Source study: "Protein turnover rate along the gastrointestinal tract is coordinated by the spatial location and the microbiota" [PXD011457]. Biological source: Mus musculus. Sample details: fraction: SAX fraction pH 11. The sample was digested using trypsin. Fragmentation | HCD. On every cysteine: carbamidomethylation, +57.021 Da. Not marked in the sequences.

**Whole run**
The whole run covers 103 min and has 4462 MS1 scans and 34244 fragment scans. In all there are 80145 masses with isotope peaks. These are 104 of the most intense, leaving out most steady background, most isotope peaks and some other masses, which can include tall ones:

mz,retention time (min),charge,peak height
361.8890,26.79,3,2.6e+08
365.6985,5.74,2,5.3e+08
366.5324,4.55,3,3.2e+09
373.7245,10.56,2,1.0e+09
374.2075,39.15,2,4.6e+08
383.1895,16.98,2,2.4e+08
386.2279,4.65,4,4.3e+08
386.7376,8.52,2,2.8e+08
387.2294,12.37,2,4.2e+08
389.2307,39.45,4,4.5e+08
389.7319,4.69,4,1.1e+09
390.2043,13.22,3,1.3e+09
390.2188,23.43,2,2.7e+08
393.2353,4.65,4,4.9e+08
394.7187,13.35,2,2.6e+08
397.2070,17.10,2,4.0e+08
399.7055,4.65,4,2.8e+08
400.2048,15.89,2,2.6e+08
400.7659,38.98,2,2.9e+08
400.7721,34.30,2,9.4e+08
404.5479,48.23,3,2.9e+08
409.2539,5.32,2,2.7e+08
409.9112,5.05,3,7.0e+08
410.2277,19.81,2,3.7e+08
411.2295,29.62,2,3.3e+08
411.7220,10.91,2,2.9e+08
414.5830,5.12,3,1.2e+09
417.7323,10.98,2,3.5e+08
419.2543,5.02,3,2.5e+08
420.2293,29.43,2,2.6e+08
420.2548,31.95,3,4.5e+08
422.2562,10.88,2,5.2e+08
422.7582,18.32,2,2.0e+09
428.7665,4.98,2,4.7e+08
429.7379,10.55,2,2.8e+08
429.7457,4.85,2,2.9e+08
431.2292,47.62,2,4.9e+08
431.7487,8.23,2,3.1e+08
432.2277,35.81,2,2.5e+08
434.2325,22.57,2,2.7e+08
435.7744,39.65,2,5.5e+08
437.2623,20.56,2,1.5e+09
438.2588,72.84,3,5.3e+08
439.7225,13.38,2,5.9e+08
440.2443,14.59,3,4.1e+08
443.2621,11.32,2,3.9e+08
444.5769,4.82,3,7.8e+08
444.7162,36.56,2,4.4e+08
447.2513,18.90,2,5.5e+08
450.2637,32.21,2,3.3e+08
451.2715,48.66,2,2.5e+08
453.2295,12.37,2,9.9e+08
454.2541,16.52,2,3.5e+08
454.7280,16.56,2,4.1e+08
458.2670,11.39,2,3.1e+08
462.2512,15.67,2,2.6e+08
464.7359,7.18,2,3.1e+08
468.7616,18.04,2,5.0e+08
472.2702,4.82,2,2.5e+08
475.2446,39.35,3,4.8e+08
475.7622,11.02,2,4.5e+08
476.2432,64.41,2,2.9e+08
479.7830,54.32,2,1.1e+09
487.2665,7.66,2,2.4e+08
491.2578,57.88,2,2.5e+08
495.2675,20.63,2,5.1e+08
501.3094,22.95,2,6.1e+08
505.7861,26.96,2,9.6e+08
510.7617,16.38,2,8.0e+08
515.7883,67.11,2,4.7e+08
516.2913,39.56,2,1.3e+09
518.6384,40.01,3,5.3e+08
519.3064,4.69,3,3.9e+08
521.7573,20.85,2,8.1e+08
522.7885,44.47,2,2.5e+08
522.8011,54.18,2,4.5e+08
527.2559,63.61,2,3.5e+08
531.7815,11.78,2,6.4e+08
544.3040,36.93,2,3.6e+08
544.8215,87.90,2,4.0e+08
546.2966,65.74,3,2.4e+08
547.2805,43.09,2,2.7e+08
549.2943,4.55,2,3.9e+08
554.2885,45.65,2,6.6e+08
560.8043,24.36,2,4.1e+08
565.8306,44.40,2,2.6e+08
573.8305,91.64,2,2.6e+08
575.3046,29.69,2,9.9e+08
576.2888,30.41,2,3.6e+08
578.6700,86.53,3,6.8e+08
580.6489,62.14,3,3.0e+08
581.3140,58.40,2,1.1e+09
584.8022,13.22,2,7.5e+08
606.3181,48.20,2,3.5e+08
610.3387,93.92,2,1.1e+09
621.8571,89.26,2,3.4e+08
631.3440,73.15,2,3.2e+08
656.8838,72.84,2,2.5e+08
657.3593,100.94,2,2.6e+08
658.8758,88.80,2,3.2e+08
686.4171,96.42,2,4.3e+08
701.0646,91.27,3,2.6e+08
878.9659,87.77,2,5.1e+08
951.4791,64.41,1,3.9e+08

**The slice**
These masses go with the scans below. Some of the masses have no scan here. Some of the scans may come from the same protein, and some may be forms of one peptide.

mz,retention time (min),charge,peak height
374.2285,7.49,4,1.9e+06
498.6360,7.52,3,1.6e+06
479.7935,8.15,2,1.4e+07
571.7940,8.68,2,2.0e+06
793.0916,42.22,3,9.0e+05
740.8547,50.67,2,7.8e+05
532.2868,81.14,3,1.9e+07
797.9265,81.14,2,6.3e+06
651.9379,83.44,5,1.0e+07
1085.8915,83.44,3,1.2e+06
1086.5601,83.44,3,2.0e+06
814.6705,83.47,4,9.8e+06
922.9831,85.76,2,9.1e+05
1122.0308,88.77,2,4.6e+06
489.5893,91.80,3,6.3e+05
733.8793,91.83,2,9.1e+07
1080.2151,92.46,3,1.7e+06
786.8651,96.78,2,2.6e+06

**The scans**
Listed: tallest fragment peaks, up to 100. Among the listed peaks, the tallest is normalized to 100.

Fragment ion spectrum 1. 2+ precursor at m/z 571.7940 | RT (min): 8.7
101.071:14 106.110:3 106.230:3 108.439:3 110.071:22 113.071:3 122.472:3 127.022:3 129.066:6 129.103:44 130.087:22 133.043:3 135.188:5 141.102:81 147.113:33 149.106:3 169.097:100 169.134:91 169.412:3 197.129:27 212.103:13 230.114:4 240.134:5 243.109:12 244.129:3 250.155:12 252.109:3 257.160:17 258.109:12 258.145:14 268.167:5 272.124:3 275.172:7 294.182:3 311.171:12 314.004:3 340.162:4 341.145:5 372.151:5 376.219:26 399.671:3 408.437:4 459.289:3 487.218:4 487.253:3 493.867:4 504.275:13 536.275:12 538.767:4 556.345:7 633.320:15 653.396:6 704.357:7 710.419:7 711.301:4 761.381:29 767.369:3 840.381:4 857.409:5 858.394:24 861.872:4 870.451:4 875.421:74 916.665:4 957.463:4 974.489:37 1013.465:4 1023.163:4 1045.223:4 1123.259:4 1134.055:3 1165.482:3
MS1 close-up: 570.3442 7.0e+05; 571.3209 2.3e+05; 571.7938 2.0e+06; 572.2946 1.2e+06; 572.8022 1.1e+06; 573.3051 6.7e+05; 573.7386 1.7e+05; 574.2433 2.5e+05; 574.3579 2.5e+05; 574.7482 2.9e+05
Likeliest peptide: APVNGAEQTQK
Conf.: very strong, 99%
Protein: Tight junction protein 1 (Tjp1, P39447)
Ion assignments: 169.097 b_2 | 169.134 internal-PV-28 | 141.102 a_2 | 875.421 y_8 | 129.103 y_1-18 | 974.489 y_9 | 147.113 y_1 | 761.381 y_7 | 197.129 internal-PV | 376.219 y_3 | 858.394 y_8-17 | 130.087 y_1-17 | 257.160 y_2-18 | 633.320 y_5 | 101.071 Q immonium | 258.145 y_2-17 | 212.103 internal-QT-18 | 504.275 y_4 | 250.155 b_3-18 | 243.109 internal-NGA | 536.275 y_10^2+ | 258.109 internal-EQ | 311.171 internal-PVN | 275.172 y_2 | 704.357 y_6 | 129.066 internal-GA | 268.167 b_3 | 857.409 y_8-18 | 372.151 internal-NGAE | 230.114 internal-QT | 957.463 y_9-17 | 487.218 internal-EQTQ | 487.253 y_4-17 | 767.369 b_8

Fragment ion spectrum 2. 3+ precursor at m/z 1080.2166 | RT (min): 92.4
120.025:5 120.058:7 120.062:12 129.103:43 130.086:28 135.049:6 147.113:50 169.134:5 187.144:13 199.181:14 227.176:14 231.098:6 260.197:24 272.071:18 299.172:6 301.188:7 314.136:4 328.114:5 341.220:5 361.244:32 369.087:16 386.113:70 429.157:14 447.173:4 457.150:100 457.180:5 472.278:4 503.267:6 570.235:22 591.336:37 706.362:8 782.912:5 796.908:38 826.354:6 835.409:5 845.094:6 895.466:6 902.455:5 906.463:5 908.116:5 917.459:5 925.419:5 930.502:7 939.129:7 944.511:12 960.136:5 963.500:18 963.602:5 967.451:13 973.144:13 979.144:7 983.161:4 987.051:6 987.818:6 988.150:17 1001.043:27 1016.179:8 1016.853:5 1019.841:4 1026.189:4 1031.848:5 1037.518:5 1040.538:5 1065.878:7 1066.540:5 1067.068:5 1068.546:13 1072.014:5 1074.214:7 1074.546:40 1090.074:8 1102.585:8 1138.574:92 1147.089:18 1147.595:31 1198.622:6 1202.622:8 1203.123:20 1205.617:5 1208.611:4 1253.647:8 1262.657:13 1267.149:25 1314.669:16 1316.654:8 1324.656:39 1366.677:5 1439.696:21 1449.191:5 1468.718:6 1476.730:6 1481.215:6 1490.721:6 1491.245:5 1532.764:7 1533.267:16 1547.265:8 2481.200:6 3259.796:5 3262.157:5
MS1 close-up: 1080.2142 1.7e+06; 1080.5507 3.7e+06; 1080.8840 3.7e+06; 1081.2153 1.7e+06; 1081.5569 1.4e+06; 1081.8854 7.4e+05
Likeliest peptide: CQ(-nh3)NALQQVVARQGRPVVICDKEDTETIK
Conf.: weak, 50%
Other contenders: CQN(-nh3)ALQQVVARQGRPVVICDKEDTETIK - very weak, 25%
Too few site-determining ions to place the modification firmly.
Protein: Glutamine--fructose-6-phosphate aminotransferase [isomerizing] 1 (Gfpt1, P47856), if the peptide is right
Ion assignments, assuming the first: 457.150 b_4 | 1138.574 b_20^2+ | 386.113 b_3 | 147.113 y_1 | 129.103 y_1-18 | 1074.546 precursor-17^3+ | 1324.656 b_23^2+ | 796.908 b_14^2+ | 591.336 y_5 | 361.244 y_3 | 130.086 y_1-17 | 1001.043 b_18^2+ | 1267.149 b_22^2+ | 260.197 y_2 | 570.235 b_5 | 1439.696 b_25^2+ | 1203.123 b_21^2+ iso1 | 963.500 y_8 | 272.071 b_2 | 369.087 b_3-17 | 429.157 a_4 | 1262.657 y_22-17^2+ | 944.511 b_17^2+ | 1202.622 b_21^2+ | 706.362 y_6 | 1074.214 precursor-18^3+ | 1532.764 y_13-17 | 231.098 internal-TE | 1481.215 b_26-18^2+ | 826.354 b_7 | 299.172 internal-NAL | 1366.677 b_24-17^2+ | 925.419 b_8 | 835.409 y_7 | 472.278 y_4-18 | 447.173 internal-DTET

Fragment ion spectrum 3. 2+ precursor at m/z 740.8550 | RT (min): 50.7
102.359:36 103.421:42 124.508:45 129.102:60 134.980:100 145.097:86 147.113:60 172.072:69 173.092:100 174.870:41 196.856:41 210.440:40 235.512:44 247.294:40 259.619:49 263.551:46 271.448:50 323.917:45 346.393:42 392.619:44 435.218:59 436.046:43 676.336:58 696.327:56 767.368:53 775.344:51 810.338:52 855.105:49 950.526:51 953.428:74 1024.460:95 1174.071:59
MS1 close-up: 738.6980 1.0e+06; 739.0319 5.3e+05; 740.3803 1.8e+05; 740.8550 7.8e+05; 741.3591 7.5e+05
Likeliest peptide: TANGLAADANFSNSK
Conf.: very strong, 99%
Protein: Leucine zipper protein 1 (Luzp1, Q8R4U7)
Ion assignments: 173.092 b_2 | 1024.460 y_10 | 145.097 a_2 | 953.428 y_9 | 129.102 y_1-18 | 147.113 y_1 | 435.218 y_4 | 696.327 y_6 | 767.368 y_7

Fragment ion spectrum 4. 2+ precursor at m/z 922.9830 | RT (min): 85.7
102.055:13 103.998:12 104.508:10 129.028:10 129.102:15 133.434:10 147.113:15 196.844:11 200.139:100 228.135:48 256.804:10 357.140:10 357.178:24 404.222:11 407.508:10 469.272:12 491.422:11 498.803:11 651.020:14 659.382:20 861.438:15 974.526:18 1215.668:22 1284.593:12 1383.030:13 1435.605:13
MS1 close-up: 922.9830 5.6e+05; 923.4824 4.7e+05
Likeliest peptide: NLENGTLQLSDLERNK selected as M+1
Conf.: strong, 90%
Protein: Serine/threonine-protein kinase 24 (Stk24, Q99KH8)
Ion assignments: 200.139 a_2 | 228.135 b_2 | 357.178 b_3 | 1215.668 y_10 | 659.382 y_5 | 974.526 y_8 | 129.102 y_1-18 | 147.113 y_1 | 861.438 y_7 | 102.055 E immonium

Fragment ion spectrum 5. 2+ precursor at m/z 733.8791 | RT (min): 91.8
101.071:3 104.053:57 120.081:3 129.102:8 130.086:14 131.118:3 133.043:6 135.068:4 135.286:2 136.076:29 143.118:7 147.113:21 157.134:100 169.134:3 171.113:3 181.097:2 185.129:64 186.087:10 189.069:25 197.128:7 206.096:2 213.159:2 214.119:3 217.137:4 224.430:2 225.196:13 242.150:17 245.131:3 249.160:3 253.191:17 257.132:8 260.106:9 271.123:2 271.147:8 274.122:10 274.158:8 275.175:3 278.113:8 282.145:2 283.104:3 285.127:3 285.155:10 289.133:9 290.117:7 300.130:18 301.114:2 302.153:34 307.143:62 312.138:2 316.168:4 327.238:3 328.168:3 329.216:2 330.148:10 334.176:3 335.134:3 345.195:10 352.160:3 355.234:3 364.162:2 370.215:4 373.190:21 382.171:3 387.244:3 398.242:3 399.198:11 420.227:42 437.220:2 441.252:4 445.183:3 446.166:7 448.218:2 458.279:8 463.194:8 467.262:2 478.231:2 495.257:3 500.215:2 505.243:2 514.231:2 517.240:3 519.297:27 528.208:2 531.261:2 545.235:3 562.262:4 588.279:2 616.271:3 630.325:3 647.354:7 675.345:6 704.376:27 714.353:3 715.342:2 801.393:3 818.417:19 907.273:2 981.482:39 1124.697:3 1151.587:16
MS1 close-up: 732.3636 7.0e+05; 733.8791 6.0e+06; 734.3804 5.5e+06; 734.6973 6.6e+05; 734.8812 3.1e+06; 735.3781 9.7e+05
Likeliest peptide: ALMGLYNGQVLCK
Conf.: very strong, 99%
Protein: Trifunctional enzyme subunit alpha, mitochondrial (Hadha, Q8BMS1)
Ion assignments: 157.134 a_2 | 185.129 b_2 | 307.143 y_2 | 104.053 M immonium | 420.227 y_3 | 981.482 y_8 | 302.153 internal-LMG | 136.076 Y immonium | 704.376 y_6 | 519.297 y_4 | 189.069 internal-MG | 373.190 b_4 | 147.113 y_1 | 818.417 y_7 | 300.130 internal-NGQ | 1151.587 y_10 | 130.086 y_1-17 | 399.198 internal-NGQV | 186.087 internal-GQ | 285.155 internal-GQV | 274.122 internal-LC | 345.195 a_4 | 289.133 y_2-18 | 463.194 internal-YNGQ | 129.102 y_1-18 | 278.113 internal-YN | 143.118 internal-GL-28 | 647.354 y_5 | 290.117 y_2-17 | 133.043 C(cam) immonium | 217.137 internal-LM-28 | 316.168 b_3 | 801.393 y_7-17 | 334.176 internal-GLY | 245.131 internal-LM | 171.113 internal-GL | 398.242 internal-GQVL | 335.134 internal-YNG | 630.325 y_5-17 | 101.071 Q immonium | 448.218 internal-GLYN | 213.159 internal-VL

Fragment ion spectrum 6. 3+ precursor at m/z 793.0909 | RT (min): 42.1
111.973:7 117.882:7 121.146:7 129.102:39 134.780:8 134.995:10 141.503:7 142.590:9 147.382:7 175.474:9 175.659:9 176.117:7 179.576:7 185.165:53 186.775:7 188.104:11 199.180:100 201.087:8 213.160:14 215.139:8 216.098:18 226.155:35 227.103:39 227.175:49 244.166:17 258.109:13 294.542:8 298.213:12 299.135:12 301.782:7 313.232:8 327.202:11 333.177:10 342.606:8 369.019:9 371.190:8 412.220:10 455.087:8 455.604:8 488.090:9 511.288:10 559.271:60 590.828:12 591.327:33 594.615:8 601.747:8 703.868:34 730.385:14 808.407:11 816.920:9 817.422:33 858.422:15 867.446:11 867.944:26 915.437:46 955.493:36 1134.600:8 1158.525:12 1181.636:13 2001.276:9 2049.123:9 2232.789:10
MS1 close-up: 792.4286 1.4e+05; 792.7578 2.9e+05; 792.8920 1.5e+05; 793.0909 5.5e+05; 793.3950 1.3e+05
Likeliest peptide: LVNTTITPEPEPKPQPNSREK selected as M+2
Conf.: strong, 90%
Protein: Leucine zipper protein 1 (Luzp1, Q8R4U7)
Ion assignments: 185.165 a_2 | 129.102 y_1-18 | 955.493 y_8 | 703.868 y_12^2+ | 591.327 y_10^2+ iso1 | 817.422 y_14^2+ iso1 | 867.944 y_15^2+ iso1 | 730.385 y_6 | 213.160 b_2 | 590.828 y_10^2+ | 299.135 internal-PNS | 808.407 y_14-17^2+ | 867.446 y_15^2+ | 327.202 b_3 | 511.288 b_5-18 | 816.920 y_14^2+

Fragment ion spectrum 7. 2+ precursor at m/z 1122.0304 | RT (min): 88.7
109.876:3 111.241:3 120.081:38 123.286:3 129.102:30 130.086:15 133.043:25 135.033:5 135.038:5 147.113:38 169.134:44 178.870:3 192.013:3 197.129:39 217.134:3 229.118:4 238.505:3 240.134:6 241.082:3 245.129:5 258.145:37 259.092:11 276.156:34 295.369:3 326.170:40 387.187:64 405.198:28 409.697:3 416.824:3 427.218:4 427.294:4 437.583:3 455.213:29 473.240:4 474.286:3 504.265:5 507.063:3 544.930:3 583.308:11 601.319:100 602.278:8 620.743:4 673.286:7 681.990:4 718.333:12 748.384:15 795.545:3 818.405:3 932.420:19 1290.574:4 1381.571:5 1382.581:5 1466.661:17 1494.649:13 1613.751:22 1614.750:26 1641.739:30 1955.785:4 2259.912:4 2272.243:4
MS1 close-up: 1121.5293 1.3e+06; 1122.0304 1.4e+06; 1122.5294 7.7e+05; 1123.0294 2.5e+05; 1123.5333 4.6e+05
Likeliest peptide: GSCGLSRVDSTTCLFPVEEK selected as M+1
Conf.: strong, 90%
Protein: Glutamine--fructose-6-phosphate aminotransferase [isomerizing] 1 (Gfpt1, P47856)
Ion assignments: 601.319 y_5 | 387.187 y_3-18 | 169.134 internal-PV-28 | 326.170 internal-PVE | 197.129 internal-PV | 120.081 F immonium | 147.113 y_1 | 258.145 y_2-18 | 276.156 y_2 | 129.102 y_1-18 | 1641.739 b_15 | 455.213 internal-PVEE | 405.198 y_3 | 133.043 C(cam) immonium | 932.420 b_9 | 130.086 y_1-17 | 748.384 y_6 | 1494.649 b_14 | 718.333 b_7 | 583.308 y_5-18 | 259.092 internal-EE | 602.278 b_12-18^2+ | 245.129 internal-FP | 1382.581 b_13 iso1 | 504.265 y_4 | 1381.571 b_13 | 473.240 internal-FPVE | 229.118 internal-VE | 217.134 internal-FP-28 | 241.082 internal-EE-18

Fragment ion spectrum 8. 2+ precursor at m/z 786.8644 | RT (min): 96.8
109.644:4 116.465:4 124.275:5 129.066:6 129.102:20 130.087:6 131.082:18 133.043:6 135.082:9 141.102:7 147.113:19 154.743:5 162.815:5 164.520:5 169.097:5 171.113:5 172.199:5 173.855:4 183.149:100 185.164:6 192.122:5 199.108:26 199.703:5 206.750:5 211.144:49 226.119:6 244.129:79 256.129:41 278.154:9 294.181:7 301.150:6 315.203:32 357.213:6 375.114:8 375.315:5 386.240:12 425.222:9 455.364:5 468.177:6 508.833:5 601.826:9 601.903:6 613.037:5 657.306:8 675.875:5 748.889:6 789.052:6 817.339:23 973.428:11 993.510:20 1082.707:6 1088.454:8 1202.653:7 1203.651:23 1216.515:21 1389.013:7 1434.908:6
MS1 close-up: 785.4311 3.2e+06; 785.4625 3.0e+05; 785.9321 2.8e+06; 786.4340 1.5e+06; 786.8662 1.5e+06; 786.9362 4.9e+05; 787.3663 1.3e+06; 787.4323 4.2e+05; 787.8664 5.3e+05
Likeliest peptide: SGVLGADGVCMTFMK
Conf.: very strong, 99%
Protein: Integrator complex subunit 3 (Ints3, Q7TPD0)
Ion assignments: 244.129 b_3 | 817.339 y_6 | 1216.515 y_11 | 129.102 y_1-18 | 147.113 y_1 | 973.428 y_8 | 278.154 y_2 | 425.222 y_3 | 1088.454 y_9 | 657.306 y_5 | 226.119 b_3-18 | 130.087 y_1-17 | 133.043 C(cam) immonium | 357.213 b_4

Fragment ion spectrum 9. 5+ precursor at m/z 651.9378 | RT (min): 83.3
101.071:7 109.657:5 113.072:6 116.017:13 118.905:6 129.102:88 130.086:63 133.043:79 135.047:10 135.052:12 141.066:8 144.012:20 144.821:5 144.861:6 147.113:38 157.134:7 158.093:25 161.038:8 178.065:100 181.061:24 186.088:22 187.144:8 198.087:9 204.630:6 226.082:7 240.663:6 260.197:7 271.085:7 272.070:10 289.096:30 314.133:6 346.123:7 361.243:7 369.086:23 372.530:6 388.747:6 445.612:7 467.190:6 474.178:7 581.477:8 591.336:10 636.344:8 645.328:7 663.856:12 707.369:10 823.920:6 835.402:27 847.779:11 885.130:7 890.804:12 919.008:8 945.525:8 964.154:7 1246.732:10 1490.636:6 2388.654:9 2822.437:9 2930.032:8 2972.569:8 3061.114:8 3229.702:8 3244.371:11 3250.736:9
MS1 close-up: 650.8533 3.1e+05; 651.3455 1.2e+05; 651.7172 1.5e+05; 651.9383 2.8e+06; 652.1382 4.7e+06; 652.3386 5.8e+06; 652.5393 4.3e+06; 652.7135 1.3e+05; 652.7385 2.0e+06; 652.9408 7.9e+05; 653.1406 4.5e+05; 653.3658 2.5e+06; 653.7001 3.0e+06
Likeliest peptide: CQNALQQVVARQGRPVVICDKEDTETIK
Conf.: strong, 90%
Protein: Glutamine--fructose-6-phosphate aminotransferase [isomerizing] 1 (Gfpt1, P47856)
Ion assignments: 129.102 y_1-18 | 133.043 a_1 | 130.086 y_1-17 | 147.113 y_1 | 289.096 b_2 | 835.402 y_7 | 847.779 y_22^3+ | 272.070 b_2-17 | 591.336 y_5 | 101.071 Q immonium | 271.085 b_2-18 | 474.178 b_4 | 346.123 internal-EDT | 361.243 y_3 | 260.197 y_2 | 823.920 y_14^2+

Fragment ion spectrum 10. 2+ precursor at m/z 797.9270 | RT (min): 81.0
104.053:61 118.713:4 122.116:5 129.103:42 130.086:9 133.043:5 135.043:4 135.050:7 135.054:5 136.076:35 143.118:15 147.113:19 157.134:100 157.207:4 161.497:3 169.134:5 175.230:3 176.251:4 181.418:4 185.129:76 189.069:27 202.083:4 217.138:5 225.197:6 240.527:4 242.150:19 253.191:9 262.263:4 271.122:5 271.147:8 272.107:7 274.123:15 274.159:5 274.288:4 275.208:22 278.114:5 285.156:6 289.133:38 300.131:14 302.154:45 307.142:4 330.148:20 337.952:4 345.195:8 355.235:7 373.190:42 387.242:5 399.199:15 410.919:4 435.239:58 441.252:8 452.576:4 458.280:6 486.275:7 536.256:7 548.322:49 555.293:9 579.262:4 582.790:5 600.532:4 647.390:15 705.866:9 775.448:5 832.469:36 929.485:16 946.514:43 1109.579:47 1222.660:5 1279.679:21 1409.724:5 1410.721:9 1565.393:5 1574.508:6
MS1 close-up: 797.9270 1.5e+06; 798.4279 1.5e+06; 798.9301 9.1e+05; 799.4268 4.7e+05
Against scan 5, this peptide measures about 128.10 Da heavier. Recurring here: that scan's b_2, b_4 and y_1. Moved by the same mass: scan 5's y_2 to 435.239 (y_3 here), y_3 to 548.322 (y_4 here), y_4 to 647.390 (y_5 here), y_5 to 775.448 (y_6 here), y_6 to 832.469 (y_7 here).
Likeliest peptide: ALMGLYNGQVLCKK
Conf.: very strong, 99%
Protein: Trifunctional enzyme subunit alpha, mitochondrial (Hadha, Q8BMS1)
Ion assignments: 157.134 a_2 | 185.129 b_2 | 104.053 M immonium | 435.239 y_3 | 548.322 y_4 | 1109.579 y_9 | 302.154 internal-LMG | 946.514 y_8 | 129.103 y_1-18 | 373.190 b_4 | 289.133 internal-CK | 832.469 y_7 | 136.076 Y immonium | 189.069 internal-MG | 275.208 y_2 | 1279.679 y_11 | 147.113 y_1 | 929.485 y_8-17 | 274.123 internal-LC | 647.390 y_5 | 399.199 internal-NGQV | 300.131 internal-NGQ | 705.866 y_12^2+ | 1410.721 y_12 | 130.086 y_1-17 | 555.293 y_9^2+ | 345.195 a_4 | 486.275 b_5 | 458.280 a_5 | 285.156 internal-GQV | 775.448 y_6 | 278.114 internal-YN | 1222.660 y_10 | 133.043 C(cam) immonium

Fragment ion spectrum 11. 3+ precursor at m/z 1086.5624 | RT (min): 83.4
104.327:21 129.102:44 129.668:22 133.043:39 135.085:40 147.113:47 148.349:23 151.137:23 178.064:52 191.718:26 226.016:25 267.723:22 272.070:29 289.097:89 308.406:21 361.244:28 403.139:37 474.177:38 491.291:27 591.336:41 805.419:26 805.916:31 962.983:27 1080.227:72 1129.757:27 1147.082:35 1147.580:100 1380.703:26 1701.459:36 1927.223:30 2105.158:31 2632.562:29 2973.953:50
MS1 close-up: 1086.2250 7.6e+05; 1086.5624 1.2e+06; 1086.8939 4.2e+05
Likeliest peptide: CQNALQQVVARQGRPVVICDKEDTETIK selected as M+2
Conf.: strong, 90%
Protein: Glutamine--fructose-6-phosphate aminotransferase [isomerizing] 1 (Gfpt1, P47856)
Ion assignments: 1147.580 b_20^2+ iso1 | 289.097 b_2 | 147.113 y_1 | 129.102 y_1-18 | 591.336 y_5 | 133.043 a_1 | 474.177 b_4 | 403.139 b_3 | 1147.082 b_20^2+ | 805.916 b_14^2+ iso1 | 272.070 b_2-17 | 361.244 y_3 | 805.419 b_14^2+

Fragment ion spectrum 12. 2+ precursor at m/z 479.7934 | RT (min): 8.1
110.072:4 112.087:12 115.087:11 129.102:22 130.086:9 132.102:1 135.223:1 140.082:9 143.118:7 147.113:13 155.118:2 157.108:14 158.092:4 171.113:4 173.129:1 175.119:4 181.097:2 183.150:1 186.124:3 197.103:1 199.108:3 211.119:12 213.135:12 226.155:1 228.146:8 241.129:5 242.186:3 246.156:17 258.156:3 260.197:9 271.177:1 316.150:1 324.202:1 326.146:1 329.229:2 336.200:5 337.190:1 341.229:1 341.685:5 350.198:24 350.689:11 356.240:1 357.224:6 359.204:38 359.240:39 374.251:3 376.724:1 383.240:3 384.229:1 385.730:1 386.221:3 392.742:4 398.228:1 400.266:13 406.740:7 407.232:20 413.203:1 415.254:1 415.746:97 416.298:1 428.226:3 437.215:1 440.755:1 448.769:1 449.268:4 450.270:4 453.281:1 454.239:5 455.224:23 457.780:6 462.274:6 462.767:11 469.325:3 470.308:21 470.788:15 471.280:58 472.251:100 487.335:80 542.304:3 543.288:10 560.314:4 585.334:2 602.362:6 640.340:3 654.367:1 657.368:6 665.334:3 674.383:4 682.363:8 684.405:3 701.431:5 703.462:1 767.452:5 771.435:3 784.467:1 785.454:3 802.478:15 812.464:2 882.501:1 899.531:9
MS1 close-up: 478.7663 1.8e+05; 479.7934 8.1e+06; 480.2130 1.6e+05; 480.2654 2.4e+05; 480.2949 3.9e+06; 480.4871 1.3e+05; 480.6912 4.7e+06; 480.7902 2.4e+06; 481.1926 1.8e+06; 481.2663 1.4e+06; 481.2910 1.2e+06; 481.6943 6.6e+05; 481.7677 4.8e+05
Likeliest peptide: RTVDARLK
Conf.: very strong, 99%
Protein: Actin-related protein 3 (Actr3, Q99JY9)
Ion assignments: 472.251 b_4 | 487.335 y_4 | 471.280 precursor-17^2+ | 350.198 b_6^2+ | 455.224 b_4-17 | 129.102 y_1-18 | 470.308 y_4-17 | 470.788 precursor-18^2+ | 802.478 y_7 | 147.113 y_1 | 112.087 R-17 immonium | 543.288 b_5 | 130.086 y_1-17 | 260.197 y_2 | 228.146 internal-AR | 682.363 b_6-17 | 406.740 b_7^2+ | 357.224 b_3 | 602.362 y_5 | 701.431 y_6 | 241.129 b_2-17 | 454.239 b_4-18 | 341.685 b_6-17^2+ | 469.325 y_4-18 | 785.454 y_7-17 | 242.186 y_2-18 | 684.405 y_6-17 | 258.156 b_2 | 585.334 y_5-17 | 329.229 a_3 | 416.298 y_3 | 398.228 b_7-17^2+ | 784.467 y_7-18 | 316.150 internal-TVD | 341.229 internal-ARL

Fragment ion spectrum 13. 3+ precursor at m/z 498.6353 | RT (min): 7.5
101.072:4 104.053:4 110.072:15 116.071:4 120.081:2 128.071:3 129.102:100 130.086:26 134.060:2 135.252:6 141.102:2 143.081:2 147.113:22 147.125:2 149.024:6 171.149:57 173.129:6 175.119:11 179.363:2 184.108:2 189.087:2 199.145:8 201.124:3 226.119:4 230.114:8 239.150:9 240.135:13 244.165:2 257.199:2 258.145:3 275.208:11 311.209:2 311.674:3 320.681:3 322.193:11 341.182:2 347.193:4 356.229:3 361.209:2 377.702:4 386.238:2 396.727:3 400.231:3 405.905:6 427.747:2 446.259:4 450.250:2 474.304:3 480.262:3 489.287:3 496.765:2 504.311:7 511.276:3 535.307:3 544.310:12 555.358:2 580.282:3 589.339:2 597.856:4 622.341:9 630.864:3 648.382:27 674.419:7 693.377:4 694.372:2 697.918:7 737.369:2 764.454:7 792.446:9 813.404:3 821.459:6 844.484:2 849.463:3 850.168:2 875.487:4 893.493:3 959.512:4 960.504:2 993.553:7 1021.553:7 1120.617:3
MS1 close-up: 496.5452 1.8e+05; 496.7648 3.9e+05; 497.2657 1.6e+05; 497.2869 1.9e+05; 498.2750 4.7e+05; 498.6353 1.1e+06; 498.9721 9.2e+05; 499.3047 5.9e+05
Likeliest peptide: VVTVRHQAVTQKK
Conf.: very strong, 99%
Protein: Transcription elongation factor SPT5 (Supt5h, O55201)
Ion assignments: 129.102 y_1-18 | 171.149 a_2 | 648.382 y_11^2+ | 130.086 y_1-17 | 147.113 y_1 | 110.072 H immonium | 275.208 y_2 | 199.145 b_2 | 697.918 y_12^2+ | 504.311 y_4 | 674.419 y_6 | 101.072 Q immonium | 446.259 b_8^2+ | 597.856 y_10^2+ | 386.238 y_3-17 | 589.339 y_10-17^2+ | 555.358 b_5 | 257.199 y_2-18

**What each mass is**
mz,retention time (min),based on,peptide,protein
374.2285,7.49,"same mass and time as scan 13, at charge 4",VVTVRHQAVTQKK,Supt5h
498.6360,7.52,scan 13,VVTVRHQAVTQKK,Supt5h
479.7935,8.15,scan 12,RTVDARLK,Actr3
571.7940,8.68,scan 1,APVNGAEQTQK,Tjp1
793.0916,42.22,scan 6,LVNTTITPEPEPKPQPNSREK selected as M+2,Luzp1
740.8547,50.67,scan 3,TANGLAADANFSNSK,Luzp1
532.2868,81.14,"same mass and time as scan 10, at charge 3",ALMGLYNGQVLCKK,Hadha
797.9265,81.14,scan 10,ALMGLYNGQVLCKK,Hadha
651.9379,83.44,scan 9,CQNALQQVVARQGRPVVICDKEDTETIK,Gfpt1
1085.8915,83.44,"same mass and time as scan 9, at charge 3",CQNALQQVVARQGRPVVICDKEDTETIK,Gfpt1
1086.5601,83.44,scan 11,CQNALQQVVARQGRPVVICDKEDTETIK selected as M+2,Gfpt1
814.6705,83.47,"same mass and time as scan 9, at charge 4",CQNALQQVVARQGRPVVICDKEDTETIK,Gfpt1
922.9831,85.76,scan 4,NLENGTLQLSDLERNK selected as M+1,Stk24
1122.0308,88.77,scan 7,GSCGLSRVDSTTCLFPVEEK selected as M+1,Gfpt1
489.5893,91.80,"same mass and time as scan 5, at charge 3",ALMGLYNGQVLCK,Hadha
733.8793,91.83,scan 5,ALMGLYNGQVLCK,Hadha
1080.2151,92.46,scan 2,CQ(-nh3)NALQQVVARQGRPVVICDKEDTETIK (uncertain),"Gfpt1, if the peptide is right"
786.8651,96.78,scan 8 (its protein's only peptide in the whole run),SGVLGADGVCMTFMK,Ints3 (rests on one peptide)

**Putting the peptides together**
- Scans 3 and 6: 2 peptides of Leucine zipper protein 1 (Luzp1, Q8R4U7). These scans cover residues 585-599 and 674-694 of its 1068 residues.
- Scans 5 and 10: 2 peptides of Trifunctional enzyme subunit alpha, mitochondrial (Hadha, Q8BMS1). These scans cover residues 338-351 of its 763 residues.
- Scans 7, 9 and 11: 2 peptides of Glutamine--fructose-6-phosphate aminotransferase [isomerizing] 1 (Gfpt1, P47856). These scans cover residues 250-269 and 618-645 of its 697 residues. Scan 2 may belong here too.